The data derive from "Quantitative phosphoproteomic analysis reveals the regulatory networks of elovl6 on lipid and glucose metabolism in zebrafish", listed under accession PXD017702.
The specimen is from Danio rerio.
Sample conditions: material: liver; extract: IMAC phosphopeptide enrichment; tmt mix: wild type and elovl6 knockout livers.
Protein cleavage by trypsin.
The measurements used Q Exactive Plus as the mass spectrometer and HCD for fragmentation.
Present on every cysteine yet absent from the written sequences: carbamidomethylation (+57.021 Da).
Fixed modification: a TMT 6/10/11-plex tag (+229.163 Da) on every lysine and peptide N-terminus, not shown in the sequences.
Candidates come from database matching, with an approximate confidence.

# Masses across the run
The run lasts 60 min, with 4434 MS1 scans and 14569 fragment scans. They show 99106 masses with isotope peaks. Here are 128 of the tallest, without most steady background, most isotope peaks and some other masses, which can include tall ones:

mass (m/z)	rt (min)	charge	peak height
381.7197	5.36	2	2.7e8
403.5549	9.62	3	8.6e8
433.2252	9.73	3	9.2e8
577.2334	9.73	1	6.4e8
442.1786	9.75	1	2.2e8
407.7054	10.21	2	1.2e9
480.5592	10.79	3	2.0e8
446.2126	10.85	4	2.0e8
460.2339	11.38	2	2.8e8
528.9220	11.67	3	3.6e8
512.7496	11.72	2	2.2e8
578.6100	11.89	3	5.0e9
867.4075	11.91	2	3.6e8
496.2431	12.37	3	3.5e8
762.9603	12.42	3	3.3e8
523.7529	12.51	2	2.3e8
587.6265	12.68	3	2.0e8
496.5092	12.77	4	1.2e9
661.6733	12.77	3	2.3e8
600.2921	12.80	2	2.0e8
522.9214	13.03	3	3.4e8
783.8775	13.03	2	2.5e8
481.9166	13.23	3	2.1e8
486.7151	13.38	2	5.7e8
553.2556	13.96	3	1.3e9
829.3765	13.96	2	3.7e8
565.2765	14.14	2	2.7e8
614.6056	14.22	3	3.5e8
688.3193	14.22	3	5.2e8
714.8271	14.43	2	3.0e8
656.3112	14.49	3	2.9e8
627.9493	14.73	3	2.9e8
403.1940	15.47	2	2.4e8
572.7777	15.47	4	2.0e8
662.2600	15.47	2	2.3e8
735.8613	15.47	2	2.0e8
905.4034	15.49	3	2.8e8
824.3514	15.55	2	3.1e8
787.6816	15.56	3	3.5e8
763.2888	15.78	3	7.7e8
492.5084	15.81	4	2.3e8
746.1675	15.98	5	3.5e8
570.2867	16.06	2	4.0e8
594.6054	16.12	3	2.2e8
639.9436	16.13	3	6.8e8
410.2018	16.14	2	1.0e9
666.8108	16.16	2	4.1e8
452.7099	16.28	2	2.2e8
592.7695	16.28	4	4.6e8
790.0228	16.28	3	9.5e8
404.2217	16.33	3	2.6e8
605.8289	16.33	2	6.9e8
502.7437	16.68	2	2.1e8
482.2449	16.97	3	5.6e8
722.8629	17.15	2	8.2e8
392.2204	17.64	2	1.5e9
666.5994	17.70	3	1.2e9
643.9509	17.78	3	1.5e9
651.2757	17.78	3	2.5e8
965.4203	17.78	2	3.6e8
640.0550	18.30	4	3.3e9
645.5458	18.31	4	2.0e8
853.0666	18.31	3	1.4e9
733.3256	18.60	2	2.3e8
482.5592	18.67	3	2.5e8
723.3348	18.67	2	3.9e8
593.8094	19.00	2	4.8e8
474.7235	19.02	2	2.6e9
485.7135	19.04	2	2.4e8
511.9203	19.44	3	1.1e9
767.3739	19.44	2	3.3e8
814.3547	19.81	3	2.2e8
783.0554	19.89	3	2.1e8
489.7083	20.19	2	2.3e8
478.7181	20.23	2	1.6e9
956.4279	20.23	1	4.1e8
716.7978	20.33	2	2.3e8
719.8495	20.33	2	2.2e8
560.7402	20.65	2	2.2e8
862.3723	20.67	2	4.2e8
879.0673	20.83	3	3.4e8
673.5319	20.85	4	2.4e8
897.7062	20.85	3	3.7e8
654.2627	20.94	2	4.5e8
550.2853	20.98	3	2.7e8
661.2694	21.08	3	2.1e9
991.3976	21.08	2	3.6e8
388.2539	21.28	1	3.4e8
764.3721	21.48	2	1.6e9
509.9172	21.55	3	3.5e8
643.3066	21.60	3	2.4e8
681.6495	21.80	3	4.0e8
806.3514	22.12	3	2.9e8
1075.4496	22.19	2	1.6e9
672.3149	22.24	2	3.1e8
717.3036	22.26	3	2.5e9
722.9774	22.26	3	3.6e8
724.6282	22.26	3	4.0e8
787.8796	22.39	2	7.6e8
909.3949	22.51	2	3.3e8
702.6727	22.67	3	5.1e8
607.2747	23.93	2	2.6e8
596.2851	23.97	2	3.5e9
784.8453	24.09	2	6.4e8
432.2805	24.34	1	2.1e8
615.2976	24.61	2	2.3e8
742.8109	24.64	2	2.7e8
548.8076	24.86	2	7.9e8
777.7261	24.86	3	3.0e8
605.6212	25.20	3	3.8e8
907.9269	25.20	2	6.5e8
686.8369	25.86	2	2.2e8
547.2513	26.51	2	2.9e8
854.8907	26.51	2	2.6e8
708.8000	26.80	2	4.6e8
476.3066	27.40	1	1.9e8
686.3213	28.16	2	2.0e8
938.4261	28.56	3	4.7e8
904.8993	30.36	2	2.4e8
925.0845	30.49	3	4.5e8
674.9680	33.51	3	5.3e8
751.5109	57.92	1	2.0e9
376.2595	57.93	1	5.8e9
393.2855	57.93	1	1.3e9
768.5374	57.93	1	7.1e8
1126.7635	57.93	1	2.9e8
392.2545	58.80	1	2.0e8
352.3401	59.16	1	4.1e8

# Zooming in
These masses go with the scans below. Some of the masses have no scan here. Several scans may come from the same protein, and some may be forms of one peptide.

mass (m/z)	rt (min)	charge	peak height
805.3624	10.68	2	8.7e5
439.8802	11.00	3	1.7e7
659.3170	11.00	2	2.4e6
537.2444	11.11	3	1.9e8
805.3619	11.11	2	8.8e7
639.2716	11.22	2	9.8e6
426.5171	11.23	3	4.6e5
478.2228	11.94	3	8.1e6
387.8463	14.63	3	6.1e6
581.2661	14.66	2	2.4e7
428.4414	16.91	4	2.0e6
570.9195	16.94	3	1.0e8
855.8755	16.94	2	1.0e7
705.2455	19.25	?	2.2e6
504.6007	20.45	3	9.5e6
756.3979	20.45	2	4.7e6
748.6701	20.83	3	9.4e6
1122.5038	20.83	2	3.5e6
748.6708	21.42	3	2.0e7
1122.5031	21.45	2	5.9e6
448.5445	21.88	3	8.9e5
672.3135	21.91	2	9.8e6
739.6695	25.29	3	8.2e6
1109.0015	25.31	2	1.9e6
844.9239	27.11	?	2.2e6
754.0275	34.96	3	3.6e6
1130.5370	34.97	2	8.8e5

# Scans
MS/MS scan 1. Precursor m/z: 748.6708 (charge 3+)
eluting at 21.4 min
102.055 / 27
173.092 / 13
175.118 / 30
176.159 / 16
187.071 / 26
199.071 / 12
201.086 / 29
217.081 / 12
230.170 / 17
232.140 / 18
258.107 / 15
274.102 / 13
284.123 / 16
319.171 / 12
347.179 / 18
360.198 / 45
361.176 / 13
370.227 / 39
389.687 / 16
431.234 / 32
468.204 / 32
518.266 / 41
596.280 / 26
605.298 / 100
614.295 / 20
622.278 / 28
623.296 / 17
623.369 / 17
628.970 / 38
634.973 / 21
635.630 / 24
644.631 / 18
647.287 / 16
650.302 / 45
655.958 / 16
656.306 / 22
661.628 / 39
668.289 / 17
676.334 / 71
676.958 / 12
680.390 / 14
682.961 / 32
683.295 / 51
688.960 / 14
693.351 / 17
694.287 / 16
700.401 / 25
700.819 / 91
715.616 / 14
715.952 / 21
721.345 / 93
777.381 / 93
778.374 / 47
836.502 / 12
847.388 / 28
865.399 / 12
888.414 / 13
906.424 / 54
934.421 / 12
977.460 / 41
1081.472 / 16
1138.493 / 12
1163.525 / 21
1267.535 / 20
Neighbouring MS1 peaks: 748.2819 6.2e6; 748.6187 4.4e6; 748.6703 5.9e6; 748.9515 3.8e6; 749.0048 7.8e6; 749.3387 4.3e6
Likeliest peptide: AS(ph)PGVGSSEGEAETASSAGAGR (near certain)
From: Uncharacterized protein acin1a isoform X1 (acin1a, A0A8M2BIJ9)
Ions assigned:
102.055,Imm-E
173.092,int(TA)
175.118,y1
187.071,int(EG)
199.071,int(SE-H2O)
201.086,int(EA)
217.081,int(SE)
230.170,whole tag
232.140,y2
258.107,int(GEA)
274.102,int(SEG)
360.198,y4
370.227,b2-H3PO4
431.234,y5
468.204,b2
518.266,y6
605.298,y7
622.278,b4
623.369,b5-H3PO4
676.334,y8
680.390,b6-H3PO4
693.351,a5
721.345,b5
777.381,y9
778.374,b6
847.388,b7-H2O
865.399,b7
888.414,y10-H2O
906.424,y10
934.421,b8-H2O
977.460,y11
1081.472,b9
1138.493,b10
1163.525,y13
1267.535,b11

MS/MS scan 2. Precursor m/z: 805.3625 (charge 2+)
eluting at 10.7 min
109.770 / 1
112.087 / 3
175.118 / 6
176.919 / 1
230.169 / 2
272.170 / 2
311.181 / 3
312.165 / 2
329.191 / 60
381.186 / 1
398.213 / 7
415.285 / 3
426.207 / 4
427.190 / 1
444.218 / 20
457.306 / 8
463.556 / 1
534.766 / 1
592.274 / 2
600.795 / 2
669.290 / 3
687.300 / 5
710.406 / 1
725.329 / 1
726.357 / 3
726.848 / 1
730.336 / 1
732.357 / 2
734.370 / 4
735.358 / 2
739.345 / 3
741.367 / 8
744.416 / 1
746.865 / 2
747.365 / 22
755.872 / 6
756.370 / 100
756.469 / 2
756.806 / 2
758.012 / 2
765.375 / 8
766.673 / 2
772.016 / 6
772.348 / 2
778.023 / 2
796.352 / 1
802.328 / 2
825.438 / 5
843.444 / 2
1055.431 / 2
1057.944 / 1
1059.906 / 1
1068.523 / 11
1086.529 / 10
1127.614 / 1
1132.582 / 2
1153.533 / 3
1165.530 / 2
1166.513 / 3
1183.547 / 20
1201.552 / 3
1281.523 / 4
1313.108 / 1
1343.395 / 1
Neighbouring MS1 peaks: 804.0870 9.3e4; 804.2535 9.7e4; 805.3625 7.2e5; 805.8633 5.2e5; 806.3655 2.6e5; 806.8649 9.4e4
Likeliest peptide: ARPSS(ph)DQDDGPR (toss-up) or ARPS(ph)SDQDDGPR (toss-up)
Too few site-determining ions to place the modification firmly.
From: Eukaryotic translation initiation factor 4B (eif4bb, F1Q8G3)
Ions assigned (top candidate):
112.087,Imm-R-NH3
175.118,y1
230.169,whole tag
272.170,y2
311.181,y3-H2O
312.165,y3-NH3
329.191,y3
426.207,y4-H2O
427.190,y4-NH3
444.218,y4
457.306,b2
534.766,b8-H3PO4++
592.274,b9-H3PO4++
669.290,y6-H2O
687.300,y6
710.406,b5-H3PO4
756.370,parent-H3PO4++
796.352,parent-H2O++
802.328,y7
825.438,b6-H3PO4
1055.431,y10-H3PO4
1068.523,b8-H3PO4
1183.547,b9-H3PO4
1281.523,b9

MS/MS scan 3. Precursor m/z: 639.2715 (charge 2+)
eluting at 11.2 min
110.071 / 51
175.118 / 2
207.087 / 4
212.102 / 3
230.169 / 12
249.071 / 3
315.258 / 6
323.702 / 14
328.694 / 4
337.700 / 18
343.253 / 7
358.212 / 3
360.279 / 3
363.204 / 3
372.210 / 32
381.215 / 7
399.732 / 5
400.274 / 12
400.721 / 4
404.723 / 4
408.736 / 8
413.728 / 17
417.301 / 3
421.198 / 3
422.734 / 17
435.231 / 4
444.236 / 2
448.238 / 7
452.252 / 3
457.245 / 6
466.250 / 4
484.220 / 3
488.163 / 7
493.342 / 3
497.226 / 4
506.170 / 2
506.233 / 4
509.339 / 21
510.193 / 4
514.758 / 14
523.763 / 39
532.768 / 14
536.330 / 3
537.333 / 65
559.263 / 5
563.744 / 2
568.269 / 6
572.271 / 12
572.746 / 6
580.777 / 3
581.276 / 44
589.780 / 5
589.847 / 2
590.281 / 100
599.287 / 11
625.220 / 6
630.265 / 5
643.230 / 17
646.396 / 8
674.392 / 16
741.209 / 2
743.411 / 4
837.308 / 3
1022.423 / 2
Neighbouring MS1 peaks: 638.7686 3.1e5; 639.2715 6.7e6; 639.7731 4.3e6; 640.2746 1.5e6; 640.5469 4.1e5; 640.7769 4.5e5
Likeliest peptide: IGHHS(ph)TSDD (very likely) or IGHHST(ph)SDD (long shot)
Too few site-determining ions to place the modification firmly.
From: 2-oxoisovalerate dehydrogenase subunit alpha (bckdha, Q4VBU0)
Ions assigned (top candidate):
110.071,Imm-H
230.169,whole tag
249.071,y2
315.258,a1
328.694,b4-H2O++
337.700,b4++
343.253,b1
372.210,b5-H3PO4++
400.274,b2
421.198,b5++
422.734,b6-H3PO4++
466.250,b7-H3PO4++
506.170,y5-H3PO4
506.233,b7-H2O++
509.339,a3
523.763,b8-H3PO4++
537.333,b3
563.744,b8-H2O++
572.746,b8++
590.281,parent-H3PO4++
630.265,parent-H2O++
643.230,y6-H3PO4
646.396,a4
674.392,b4
741.209,y6
743.411,b5-H3PO4
837.308,y8-H3PO4

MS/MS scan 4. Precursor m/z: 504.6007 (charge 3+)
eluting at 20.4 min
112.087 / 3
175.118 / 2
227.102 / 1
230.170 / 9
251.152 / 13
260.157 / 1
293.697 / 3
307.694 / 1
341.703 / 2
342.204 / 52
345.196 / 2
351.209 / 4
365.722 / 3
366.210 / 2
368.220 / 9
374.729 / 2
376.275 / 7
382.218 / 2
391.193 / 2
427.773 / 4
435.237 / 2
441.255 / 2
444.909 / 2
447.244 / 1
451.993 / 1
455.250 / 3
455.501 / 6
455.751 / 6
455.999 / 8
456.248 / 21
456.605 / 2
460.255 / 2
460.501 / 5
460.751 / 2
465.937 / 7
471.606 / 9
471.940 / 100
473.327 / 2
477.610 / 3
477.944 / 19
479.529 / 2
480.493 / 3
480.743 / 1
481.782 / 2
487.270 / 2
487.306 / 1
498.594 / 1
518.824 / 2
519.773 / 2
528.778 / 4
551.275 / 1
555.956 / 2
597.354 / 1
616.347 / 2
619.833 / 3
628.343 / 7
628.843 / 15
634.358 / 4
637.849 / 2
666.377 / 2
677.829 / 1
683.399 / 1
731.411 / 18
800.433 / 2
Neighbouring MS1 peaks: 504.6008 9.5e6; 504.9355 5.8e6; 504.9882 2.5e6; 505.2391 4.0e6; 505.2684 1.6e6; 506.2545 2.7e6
Likeliest peptide: DRIS(ph)PEEK (near certain)
From: Uncharacterized protein acin1a isoform X1 (acin1a, A0A8M2BIJ9)
Ions assigned:
112.087,Imm-R-NH3
227.102,int(PE)
230.170,whole tag
251.152,b2++
307.694,b3++
342.204,b4-H3PO4++
345.196,b1
366.210,y4++
376.275,y1
391.193,b4++
455.250,b6-H3PO4++
471.940,parent-H3PO4+++
487.306,y2-H2O
498.594,parent-H2O+++
519.773,b7-H3PO4++
597.354,b3-NH3
616.347,y3-H2O
634.358,y3
683.399,b4-H3PO4
731.411,y4
800.433,y5-H3PO4

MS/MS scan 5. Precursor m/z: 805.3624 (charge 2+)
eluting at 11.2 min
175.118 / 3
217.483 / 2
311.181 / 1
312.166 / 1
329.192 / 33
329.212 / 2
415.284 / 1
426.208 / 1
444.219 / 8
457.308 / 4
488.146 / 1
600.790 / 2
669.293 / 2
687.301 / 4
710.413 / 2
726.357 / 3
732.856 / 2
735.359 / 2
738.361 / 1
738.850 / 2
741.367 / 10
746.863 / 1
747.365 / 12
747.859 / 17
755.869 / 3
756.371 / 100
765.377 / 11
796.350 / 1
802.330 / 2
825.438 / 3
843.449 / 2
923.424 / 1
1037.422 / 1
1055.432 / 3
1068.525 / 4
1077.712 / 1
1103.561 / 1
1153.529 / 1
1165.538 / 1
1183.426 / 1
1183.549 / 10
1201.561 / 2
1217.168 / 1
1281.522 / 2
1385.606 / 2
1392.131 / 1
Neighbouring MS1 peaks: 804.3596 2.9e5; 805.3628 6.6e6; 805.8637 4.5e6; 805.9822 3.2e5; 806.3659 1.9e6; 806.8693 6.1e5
Likeliest peptide: ARPS(ph)SDQDDGPR (toss-up) or ARPSS(ph)DQDDGPR (toss-up)
Too few site-determining ions to place the modification firmly.
From: Eukaryotic translation initiation factor 4B (eif4bb, F1Q8G3)
Ions assigned (top candidate):
175.118,y1
311.181,y3-H2O
312.166,y3-NH3
329.192,y3
426.208,y4-H2O
444.219,y4
457.308,b2
669.293,y6-H2O
687.301,y6
710.413,b5-H3PO4
756.371,parent-H3PO4++
796.350,parent-H2O++
802.330,y7
825.438,b6-H3PO4
923.424,b6
1055.432,y10-H3PO4
1068.525,b8-H3PO4
1183.549,b9-H3PO4
1281.522,b9

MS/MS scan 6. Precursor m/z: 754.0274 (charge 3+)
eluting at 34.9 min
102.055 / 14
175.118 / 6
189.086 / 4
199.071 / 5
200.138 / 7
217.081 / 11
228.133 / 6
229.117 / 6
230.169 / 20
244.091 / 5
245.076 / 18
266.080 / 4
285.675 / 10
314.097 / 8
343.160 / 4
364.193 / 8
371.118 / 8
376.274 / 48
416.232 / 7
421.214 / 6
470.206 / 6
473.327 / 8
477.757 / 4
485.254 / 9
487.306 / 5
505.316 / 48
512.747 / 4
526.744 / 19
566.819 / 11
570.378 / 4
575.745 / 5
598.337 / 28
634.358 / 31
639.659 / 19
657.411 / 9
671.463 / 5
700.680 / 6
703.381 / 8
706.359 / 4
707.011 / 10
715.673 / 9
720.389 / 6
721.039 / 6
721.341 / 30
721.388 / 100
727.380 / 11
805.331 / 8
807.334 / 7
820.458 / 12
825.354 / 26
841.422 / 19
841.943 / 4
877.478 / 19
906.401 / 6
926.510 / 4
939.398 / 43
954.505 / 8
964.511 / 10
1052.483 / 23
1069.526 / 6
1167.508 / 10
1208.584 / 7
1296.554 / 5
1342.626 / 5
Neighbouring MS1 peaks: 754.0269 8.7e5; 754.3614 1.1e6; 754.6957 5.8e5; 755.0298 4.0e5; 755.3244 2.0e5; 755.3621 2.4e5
Likeliest peptide: ADS(ph)LENIDESGVSEEK (near certain)
From: START domain-containing protein 10 (stard15, A5PMB7)
Ions assigned:
102.055,Imm-E
189.086,int(ES-CO)
199.071,int(ES-H2O)
200.138,int(NI-CO)
217.081,int(ES)
228.133,int(NI)
229.117,int(ID)
230.169,whole tag
244.091,int(EN)
245.076,int(DE)
343.160,int(NID)
376.274,y1
416.232,b2
485.254,b3-H3PO4
487.306,y2-H2O
505.316,y2
598.337,b4-H3PO4
634.358,y3
703.381,y4-H2O
721.388,y4
727.380,b5-H3PO4
820.458,y5
825.354,b5
841.422,b6-H3PO4
877.478,y6
939.398,b6
954.505,b7-H3PO4
964.511,y7
1052.483,b7
1069.526,b8-H3PO4
1167.508,b8
1208.584,y9
1296.554,b9
1342.626,b11-H3PO4

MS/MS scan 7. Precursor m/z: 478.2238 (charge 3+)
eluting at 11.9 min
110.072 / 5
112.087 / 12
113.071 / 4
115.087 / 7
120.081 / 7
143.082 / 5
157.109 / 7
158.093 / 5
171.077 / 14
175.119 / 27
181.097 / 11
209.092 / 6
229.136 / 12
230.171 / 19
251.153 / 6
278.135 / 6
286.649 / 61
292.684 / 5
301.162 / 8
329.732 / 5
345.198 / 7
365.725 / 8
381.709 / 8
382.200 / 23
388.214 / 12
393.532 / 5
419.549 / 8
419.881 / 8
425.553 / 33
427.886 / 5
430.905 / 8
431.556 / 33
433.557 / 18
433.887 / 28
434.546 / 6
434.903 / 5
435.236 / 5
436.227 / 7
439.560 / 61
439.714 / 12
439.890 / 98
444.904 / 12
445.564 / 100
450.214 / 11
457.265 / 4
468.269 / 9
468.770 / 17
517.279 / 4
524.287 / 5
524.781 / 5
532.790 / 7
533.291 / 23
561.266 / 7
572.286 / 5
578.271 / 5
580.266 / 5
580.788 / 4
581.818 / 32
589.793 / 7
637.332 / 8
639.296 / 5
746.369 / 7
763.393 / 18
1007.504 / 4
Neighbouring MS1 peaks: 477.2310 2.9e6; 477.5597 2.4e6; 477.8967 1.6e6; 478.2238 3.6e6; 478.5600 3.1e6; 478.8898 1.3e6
Likeliest peptide: DRFDDRGS(ph)R (near certain)
From: Eukaryotic translation initiation factor 4B (eif4bb, F1Q8G3)
Ions assigned:
112.087,Imm-R-NH3
120.081,Imm-F
157.109,y1-H2O
158.093,y1-NH3
175.119,y1
229.136,y4-H3PO4++
230.171,whole tag
251.153,b2++
286.649,y5-H3PO4++
301.162,y3-H3PO4
345.198,b1
382.200,b4++
439.714,b5++
445.564,parent-H3PO4+++
457.265,y4-H3PO4
572.286,y5-H3PO4
580.788,b8-H3PO4++
746.369,b4-NH3
763.393,b4

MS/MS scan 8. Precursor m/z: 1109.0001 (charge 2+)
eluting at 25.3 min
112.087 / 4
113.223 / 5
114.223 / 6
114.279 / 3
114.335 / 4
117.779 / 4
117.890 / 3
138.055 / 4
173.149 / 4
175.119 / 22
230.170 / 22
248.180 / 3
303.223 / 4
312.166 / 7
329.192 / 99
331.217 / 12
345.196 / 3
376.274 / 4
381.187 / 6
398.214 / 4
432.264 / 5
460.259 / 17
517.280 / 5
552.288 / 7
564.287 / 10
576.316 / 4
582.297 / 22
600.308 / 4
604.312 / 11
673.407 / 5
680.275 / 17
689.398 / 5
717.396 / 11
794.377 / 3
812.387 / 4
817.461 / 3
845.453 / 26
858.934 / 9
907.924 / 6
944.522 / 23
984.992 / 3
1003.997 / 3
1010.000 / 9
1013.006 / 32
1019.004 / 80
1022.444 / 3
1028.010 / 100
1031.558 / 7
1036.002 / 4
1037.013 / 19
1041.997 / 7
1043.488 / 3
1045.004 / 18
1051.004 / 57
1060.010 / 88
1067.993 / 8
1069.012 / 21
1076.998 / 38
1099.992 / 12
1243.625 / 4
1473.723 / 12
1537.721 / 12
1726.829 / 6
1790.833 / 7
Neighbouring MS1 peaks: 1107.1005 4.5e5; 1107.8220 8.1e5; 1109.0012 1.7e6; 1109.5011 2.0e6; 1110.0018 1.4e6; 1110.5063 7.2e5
Likeliest peptide: TEGSLQVSM(ox)ETEPSS(ph)PGR (near certain)
From: Uncharacterized protein acin1a isoform X1 (acin1a, A0A8M2BIJ9)
Ions assigned:
112.087,Imm-R-NH3
175.119,y1
230.170,whole tag
303.223,a1
312.166,y3-NH3
329.192,y3
331.217,b1
398.214,y4-H3PO4
432.264,a2
460.259,b2
517.280,b3
576.316,a4
582.297,y6-H3PO4
604.312,b4
680.275,y6
689.398,a5
717.396,b5
812.387,y8-H3PO4
817.461,a6
845.453,b6
944.522,b7
1031.558,b8
1060.010,parent-H3PO4++
1076.998,parent-CH4SO++
1099.992,parent-H2O++
1243.625,b10-CH4SO
1473.723,b12-CH4SO
1537.721,b12
1790.833,b15-H3PO4

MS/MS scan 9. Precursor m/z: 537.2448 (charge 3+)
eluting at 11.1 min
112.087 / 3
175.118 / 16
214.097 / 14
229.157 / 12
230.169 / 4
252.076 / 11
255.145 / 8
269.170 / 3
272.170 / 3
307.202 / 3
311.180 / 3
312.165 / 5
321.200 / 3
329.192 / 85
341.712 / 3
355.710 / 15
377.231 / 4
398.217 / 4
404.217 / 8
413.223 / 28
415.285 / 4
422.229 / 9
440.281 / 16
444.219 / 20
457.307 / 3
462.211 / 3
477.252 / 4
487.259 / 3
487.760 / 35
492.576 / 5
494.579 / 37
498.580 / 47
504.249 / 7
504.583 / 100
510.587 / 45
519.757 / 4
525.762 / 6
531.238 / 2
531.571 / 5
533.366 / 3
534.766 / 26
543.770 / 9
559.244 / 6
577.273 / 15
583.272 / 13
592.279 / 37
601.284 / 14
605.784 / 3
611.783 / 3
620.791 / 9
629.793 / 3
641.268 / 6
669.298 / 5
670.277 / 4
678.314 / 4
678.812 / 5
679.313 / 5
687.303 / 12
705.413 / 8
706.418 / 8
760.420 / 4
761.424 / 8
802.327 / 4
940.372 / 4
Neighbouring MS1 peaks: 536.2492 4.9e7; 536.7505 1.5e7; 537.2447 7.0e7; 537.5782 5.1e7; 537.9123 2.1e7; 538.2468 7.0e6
Likeliest peptide: ARPSS(ph)DQDDGPR (very likely) or ARPS(ph)SDQDDGPR (long shot)
Too few site-determining ions to place the modification firmly.
From: Eukaryotic translation initiation factor 4B (eif4bb, F1Q8G3)
Ions assigned (top candidate):
112.087,Imm-R-NH3
175.118,y1
214.097,y4-NH3++
229.157,b2++
230.169,whole tag
255.145,y2-NH3
269.170,b3-NH3++
272.170,y2
311.180,y3-H2O
312.165,y3-NH3
321.200,b4++
329.192,y3
355.710,b5-H3PO4++
413.223,b6-H3PO4++
440.281,b2-NH3
444.219,y4
457.307,b2
462.211,b6++
477.252,b7-H3PO4++
504.583,parent-H3PO4+++
531.238,parent-H2O+++
531.571,parent-NH3+++
534.766,b8-H3PO4++
559.244,y5
592.279,b9-H3PO4++
620.791,b10-H3PO4++
641.268,b9++
669.298,y6-H2O
670.277,y6-NH3
687.303,y6
802.327,y7

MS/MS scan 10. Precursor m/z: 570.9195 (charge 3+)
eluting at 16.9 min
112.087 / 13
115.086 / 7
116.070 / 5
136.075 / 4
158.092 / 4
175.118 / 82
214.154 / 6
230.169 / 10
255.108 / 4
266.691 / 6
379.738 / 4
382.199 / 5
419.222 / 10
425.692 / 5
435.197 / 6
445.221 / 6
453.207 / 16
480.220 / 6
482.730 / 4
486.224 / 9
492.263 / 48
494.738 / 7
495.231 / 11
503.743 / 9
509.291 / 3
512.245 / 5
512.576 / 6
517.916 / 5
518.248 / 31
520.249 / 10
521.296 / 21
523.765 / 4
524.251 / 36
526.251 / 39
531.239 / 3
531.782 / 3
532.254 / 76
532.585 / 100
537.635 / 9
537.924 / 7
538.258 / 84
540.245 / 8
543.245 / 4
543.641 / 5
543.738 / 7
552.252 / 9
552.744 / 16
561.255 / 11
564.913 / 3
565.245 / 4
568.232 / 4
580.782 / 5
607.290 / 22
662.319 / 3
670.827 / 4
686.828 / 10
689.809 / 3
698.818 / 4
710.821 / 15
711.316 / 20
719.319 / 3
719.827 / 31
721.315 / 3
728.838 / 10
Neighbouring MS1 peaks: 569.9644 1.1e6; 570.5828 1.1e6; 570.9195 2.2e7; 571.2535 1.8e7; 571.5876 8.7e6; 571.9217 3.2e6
Likeliest peptide: FDDRGS(ph)RDYDR (near certain)
From: Eukaryotic translation initiation factor 4B (eif4bb, F1Q8G3)
Ions assigned:
112.087,Imm-R-NH3
136.075,Imm-Y
158.092,y1-NH3
175.118,y1
230.169,whole tag
382.199,b4++
425.692,y7-H3PO4++
435.197,y3-H2O
445.221,b6-H3PO4++
453.207,y3
492.263,b2
503.743,y8-H3PO4++
538.258,parent-H3PO4+++
561.255,y9-H3PO4++
564.913,parent-H2O+++
565.245,parent-NH3+++
568.232,y4
580.782,b8-H3PO4++
607.290,b3
662.319,b9-H3PO4++
719.827,b10-H3PO4++

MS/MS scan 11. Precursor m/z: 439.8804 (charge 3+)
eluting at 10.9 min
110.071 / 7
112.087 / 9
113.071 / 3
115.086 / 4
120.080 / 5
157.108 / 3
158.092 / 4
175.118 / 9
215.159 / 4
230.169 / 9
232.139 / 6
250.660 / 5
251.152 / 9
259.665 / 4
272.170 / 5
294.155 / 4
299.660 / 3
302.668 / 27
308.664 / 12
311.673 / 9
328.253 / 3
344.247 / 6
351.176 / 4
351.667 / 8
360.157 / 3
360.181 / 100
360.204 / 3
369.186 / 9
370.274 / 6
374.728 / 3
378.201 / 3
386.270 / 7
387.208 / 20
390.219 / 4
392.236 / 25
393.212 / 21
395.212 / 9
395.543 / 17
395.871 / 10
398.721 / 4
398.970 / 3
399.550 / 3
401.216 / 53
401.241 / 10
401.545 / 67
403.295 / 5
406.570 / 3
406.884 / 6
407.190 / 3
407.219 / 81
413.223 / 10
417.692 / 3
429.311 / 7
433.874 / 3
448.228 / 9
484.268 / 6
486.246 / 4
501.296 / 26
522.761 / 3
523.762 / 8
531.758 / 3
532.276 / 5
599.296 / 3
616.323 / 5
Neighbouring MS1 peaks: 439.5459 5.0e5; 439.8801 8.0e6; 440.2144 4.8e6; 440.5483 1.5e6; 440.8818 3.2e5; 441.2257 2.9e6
Likeliest peptide: RDDRFS(ph)GR (near certain)
From: Eukaryotic translation initiation factor 4B (eif4bb, F1Q8G3)
Ions assigned:
112.087,Imm-R-NH3
120.080,Imm-F
157.108,y1-H2O
158.092,y1-NH3
175.118,y1
230.169,whole tag
232.139,y2
251.152,b2++
299.660,b3-H2O++
302.668,y5-H3PO4++
308.664,b3++
360.181,y6-H3PO4++
378.201,b4-NH3++
386.270,b1
407.219,parent-H3PO4+++
417.692,y7-H3PO4++
433.874,parent-H2O+++
448.228,y4-H3PO4
484.268,b2-NH3
501.296,b2
599.296,b3-NH3
616.323,b3

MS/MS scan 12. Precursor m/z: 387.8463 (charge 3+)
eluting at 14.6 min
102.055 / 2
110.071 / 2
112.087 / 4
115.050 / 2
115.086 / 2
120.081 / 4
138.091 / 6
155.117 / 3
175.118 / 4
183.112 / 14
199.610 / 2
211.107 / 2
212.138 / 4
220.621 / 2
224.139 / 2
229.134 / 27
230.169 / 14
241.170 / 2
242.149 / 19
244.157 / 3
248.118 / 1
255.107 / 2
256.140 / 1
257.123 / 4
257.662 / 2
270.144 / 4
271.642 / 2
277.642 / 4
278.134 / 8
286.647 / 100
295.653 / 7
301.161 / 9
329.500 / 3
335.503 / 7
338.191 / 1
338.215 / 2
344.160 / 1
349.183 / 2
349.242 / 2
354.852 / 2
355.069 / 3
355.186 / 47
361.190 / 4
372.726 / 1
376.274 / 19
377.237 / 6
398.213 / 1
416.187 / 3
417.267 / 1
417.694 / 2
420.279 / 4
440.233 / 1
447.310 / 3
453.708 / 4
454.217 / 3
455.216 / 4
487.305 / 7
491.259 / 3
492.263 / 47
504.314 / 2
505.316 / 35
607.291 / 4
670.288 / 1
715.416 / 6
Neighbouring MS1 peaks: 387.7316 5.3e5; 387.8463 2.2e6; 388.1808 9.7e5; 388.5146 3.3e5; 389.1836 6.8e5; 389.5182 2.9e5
Relative to scan 10, this peptide measures about 549.22 Da lighter. The peaks in common include scan 10's b2, b3 and y1.
Likeliest peptide: FDDRGS(ph)R (very likely)
From: Eukaryotic translation initiation factor 4B (eif4bb, F1Q8G3)
Ions assigned:
112.087,Imm-R-NH3
120.081,Imm-F
175.118,y1
229.134,y4-H3PO4++
230.169,whole tag
286.647,y5-H3PO4++
301.161,y3-H3PO4
344.160,y6-H3PO4++
349.242,a1
355.186,parent-H3PO4+++
377.237,b1
492.263,b2
607.291,b3

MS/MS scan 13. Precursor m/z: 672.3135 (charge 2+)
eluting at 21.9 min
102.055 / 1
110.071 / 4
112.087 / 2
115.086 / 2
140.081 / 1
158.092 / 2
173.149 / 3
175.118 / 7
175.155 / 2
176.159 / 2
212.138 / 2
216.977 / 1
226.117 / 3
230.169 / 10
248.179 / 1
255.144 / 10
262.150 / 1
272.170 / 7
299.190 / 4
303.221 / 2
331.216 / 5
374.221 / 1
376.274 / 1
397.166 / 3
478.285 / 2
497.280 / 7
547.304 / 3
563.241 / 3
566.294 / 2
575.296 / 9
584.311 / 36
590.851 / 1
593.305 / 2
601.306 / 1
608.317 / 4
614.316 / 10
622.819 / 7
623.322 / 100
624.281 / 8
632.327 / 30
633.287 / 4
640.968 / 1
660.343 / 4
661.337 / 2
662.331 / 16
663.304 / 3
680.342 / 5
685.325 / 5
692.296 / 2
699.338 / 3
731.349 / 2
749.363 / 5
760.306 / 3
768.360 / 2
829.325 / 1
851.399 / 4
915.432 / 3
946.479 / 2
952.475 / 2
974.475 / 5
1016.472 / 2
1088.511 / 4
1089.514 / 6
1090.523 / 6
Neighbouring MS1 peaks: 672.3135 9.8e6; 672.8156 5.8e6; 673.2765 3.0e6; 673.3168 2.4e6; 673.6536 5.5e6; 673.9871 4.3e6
Likeliest peptide: TFS(ph)DSPQPR (near certain)
From: Uncharacterized protein acin1a isoform X1 (acin1a, A0A8M2BIJ9)
Ions assigned:
112.087,Imm-R-NH3
158.092,y1-NH3
175.118,y1
226.117,int(PQ)
230.169,whole tag
255.144,y2-NH3
272.170,y2
303.221,a1
331.216,b1
478.285,b2
497.280,y4
547.304,b3-H3PO4
584.311,y5
623.322,parent-H3PO4++
662.331,b4-H3PO4
663.304,parent-H2O++
699.338,y6
749.363,b5-H3PO4
760.306,b4
768.360,y7-H3PO4
829.325,b5-H2O
915.432,y8-H3PO4
974.475,b7-H3PO4

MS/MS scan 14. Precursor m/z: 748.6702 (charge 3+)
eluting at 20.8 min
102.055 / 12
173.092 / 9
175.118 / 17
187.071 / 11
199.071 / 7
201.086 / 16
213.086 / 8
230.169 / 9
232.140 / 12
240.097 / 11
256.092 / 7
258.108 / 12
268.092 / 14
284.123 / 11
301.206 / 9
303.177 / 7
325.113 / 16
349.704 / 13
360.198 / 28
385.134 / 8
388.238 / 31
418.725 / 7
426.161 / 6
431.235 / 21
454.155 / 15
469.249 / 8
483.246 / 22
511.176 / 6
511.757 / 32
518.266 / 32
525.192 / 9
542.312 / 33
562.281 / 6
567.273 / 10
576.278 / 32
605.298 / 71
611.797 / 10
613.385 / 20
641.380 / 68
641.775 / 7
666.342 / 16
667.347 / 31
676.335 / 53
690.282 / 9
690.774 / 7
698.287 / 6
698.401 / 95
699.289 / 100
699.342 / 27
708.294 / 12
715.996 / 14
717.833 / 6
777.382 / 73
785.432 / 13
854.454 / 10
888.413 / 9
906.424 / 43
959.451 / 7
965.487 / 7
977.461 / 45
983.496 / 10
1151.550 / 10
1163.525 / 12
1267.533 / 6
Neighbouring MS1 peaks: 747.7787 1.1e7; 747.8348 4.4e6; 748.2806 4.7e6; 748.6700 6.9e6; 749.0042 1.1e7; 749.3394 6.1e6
Same precursor as scan 1. A modification may sit on another residue here, which would move the fragments between the two sites. Recurring here: scan 1's y5, y6, y7, y8, y9, y10, y11 and y13.
Likeliest peptide: ASPGVGSS(ph)EGEAETASSAGAGR (very likely)
From: Uncharacterized protein acin1a isoform X1 (acin1a, A0A8M2BIJ9)
Ions assigned:
102.055,Imm-E
173.092,int(TA)
175.118,y1
187.071,int(EG)
201.086,int(EA)
230.169,whole tag
232.140,y2
240.097,int(GEA-H2O)
258.108,int(GEA)
301.206,b1
303.177,y3
360.198,y4
388.238,b2
431.235,y5
518.266,y6
542.312,b4
605.298,y7
613.385,a5
641.380,b5
676.335,y8
698.401,b6
777.382,y9
785.432,b7
854.454,b8-H3PO4
888.413,y10-H2O
906.424,y10
959.451,y11-H2O
977.461,y11
983.496,b9-H3PO4
1163.525,y13
1267.533,b11

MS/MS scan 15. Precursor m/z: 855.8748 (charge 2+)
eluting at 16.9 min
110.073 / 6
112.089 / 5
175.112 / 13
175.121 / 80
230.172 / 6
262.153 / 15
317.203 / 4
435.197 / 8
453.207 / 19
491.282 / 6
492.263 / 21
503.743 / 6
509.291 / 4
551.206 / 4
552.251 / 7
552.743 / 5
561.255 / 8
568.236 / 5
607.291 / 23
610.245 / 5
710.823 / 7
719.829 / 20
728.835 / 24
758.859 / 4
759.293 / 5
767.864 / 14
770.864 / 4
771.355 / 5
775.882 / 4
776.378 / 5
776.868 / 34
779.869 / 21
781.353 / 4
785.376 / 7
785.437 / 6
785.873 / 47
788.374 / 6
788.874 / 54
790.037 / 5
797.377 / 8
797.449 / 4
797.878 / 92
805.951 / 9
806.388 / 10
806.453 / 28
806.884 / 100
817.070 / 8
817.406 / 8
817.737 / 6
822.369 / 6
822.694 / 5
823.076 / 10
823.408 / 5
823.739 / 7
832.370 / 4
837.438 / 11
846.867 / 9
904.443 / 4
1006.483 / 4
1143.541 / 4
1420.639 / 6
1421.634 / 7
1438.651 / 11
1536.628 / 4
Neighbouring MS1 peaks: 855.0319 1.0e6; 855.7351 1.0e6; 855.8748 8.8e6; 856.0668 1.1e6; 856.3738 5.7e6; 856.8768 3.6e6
Same neutral mass as scan 10, in a different charge state and at about the same time. Recurring here: scan 10's b2, b3, y1, y3 and y4.
Likeliest peptide: FDDRGS(ph)RDYDR (near certain)
From: Eukaryotic translation initiation factor 4B (eif4bb, F1Q8G3)
Ions assigned:
175.121,y1
230.172,whole tag
435.197,y3-H2O
453.207,y3
492.263,b2
503.743,y8-H3PO4++
551.206,y4-NH3
561.255,y9-H3PO4++
568.236,y4
607.291,b3
610.245,y9++
719.829,b10-H3PO4++
806.884,parent-H3PO4++
846.867,parent-H2O++
1006.483,y8-H3PO4
1438.651,b10-H3PO4
1536.628,b10

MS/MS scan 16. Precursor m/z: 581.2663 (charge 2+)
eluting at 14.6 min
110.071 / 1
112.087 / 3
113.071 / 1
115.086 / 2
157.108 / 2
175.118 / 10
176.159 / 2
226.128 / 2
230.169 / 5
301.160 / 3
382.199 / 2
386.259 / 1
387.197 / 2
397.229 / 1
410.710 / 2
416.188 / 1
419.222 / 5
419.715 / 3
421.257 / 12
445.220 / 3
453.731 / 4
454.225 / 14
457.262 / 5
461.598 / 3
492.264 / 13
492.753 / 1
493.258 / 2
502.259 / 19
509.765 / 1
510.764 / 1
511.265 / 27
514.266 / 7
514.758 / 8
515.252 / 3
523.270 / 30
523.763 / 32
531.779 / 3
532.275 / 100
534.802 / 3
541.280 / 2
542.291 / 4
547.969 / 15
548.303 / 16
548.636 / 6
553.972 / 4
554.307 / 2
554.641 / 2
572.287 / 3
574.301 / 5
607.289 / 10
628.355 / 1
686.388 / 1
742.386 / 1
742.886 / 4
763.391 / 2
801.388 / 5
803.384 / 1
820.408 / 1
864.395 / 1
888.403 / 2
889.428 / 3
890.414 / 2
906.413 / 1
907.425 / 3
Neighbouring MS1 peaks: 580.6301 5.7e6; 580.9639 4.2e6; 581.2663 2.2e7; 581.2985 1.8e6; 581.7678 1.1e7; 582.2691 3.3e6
Same neutral mass as scan 12, in a different charge state and at about the same time. Recurring here: scan 12's b2, b3 and y1.
Likeliest peptide: FDDRGS(ph)R (near certain)
From: Eukaryotic translation initiation factor 4B (eif4bb, F1Q8G3)
Ions assigned:
112.087,Imm-R-NH3
157.108,y1-H2O
175.118,y1
230.169,whole tag
301.160,y3-H3PO4
382.199,b4++
410.710,b5++
445.220,b6-H3PO4++
457.262,y4-H3PO4
492.264,b2
532.275,parent-H3PO4++
572.287,y5-H3PO4
607.289,b3
763.391,b4
803.384,b5-NH3
820.408,b5
889.428,b6-H3PO4

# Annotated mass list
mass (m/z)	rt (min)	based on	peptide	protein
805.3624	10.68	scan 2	ARPSS(ph)DQDDGPR (site uncertain)	eif4bb
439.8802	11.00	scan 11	RDDRFS(ph)GR	eif4bb
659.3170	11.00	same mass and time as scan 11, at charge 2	RDDRFS(ph)GR	eif4bb
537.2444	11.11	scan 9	ARPSS(ph)DQDDGPR (site uncertain)	eif4bb
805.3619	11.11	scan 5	ARPS(ph)SDQDDGPR (site uncertain)	eif4bb
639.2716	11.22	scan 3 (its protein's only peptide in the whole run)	IGHHS(ph)TSDD (site uncertain)	bckdha (rests on one peptide)
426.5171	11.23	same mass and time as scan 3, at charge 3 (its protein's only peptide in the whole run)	IGHHS(ph)TSDD (site uncertain)	bckdha (rests on one peptide)
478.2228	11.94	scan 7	DRFDDRGS(ph)R	eif4bb
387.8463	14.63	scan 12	FDDRGS(ph)R	eif4bb
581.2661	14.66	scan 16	FDDRGS(ph)R	eif4bb
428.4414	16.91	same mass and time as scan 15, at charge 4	FDDRGS(ph)RDYDR	eif4bb
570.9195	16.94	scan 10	FDDRGS(ph)RDYDR	eif4bb
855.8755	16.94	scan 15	FDDRGS(ph)RDYDR	eif4bb
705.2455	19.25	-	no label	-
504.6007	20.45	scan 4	DRIS(ph)PEEK	acin1a
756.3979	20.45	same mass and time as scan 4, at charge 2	DRIS(ph)PEEK	acin1a
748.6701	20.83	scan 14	ASPGVGSS(ph)EGEAETASSAGAGR	acin1a
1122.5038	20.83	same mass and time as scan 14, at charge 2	ASPGVGSS(ph)EGEAETASSAGAGR	acin1a
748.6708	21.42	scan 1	AS(ph)PGVGSSEGEAETASSAGAGR	acin1a
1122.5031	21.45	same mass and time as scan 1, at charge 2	AS(ph)PGVGSSEGEAETASSAGAGR	acin1a
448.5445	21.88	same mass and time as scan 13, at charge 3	TFS(ph)DSPQPR	acin1a
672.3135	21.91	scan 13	TFS(ph)DSPQPR	acin1a
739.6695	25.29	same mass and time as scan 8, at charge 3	TEGSLQVSM(ox)ETEPSS(ph)PGR	acin1a
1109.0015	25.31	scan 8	TEGSLQVSM(ox)ETEPSS(ph)PGR	acin1a
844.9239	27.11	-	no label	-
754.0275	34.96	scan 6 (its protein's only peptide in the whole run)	ADS(ph)LENIDESGVSEEK	stard15 (rests on one peptide)
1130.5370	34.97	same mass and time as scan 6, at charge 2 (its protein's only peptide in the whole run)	ADS(ph)LENIDESGVSEEK	stard15 (rests on one peptide)

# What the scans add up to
- Scans 1, 4, 8, 13 and 14: 4 peptides of Uncharacterized protein acin1a isoform X1 (acin1a, A0A8M2BIJ9). These scans cover residues 1122-1130, 1395-1416 and 1518-1543 of its 1911 residues.
- Scans 2, 5, 7, 9, 10, 11, 12, 15 and 16: 5 peptides of Eukaryotic translation initiation factor 4B (eif4bb, F1Q8G3). These scans cover residues 210-221, 245-252 and 271-283 of its 632 residues.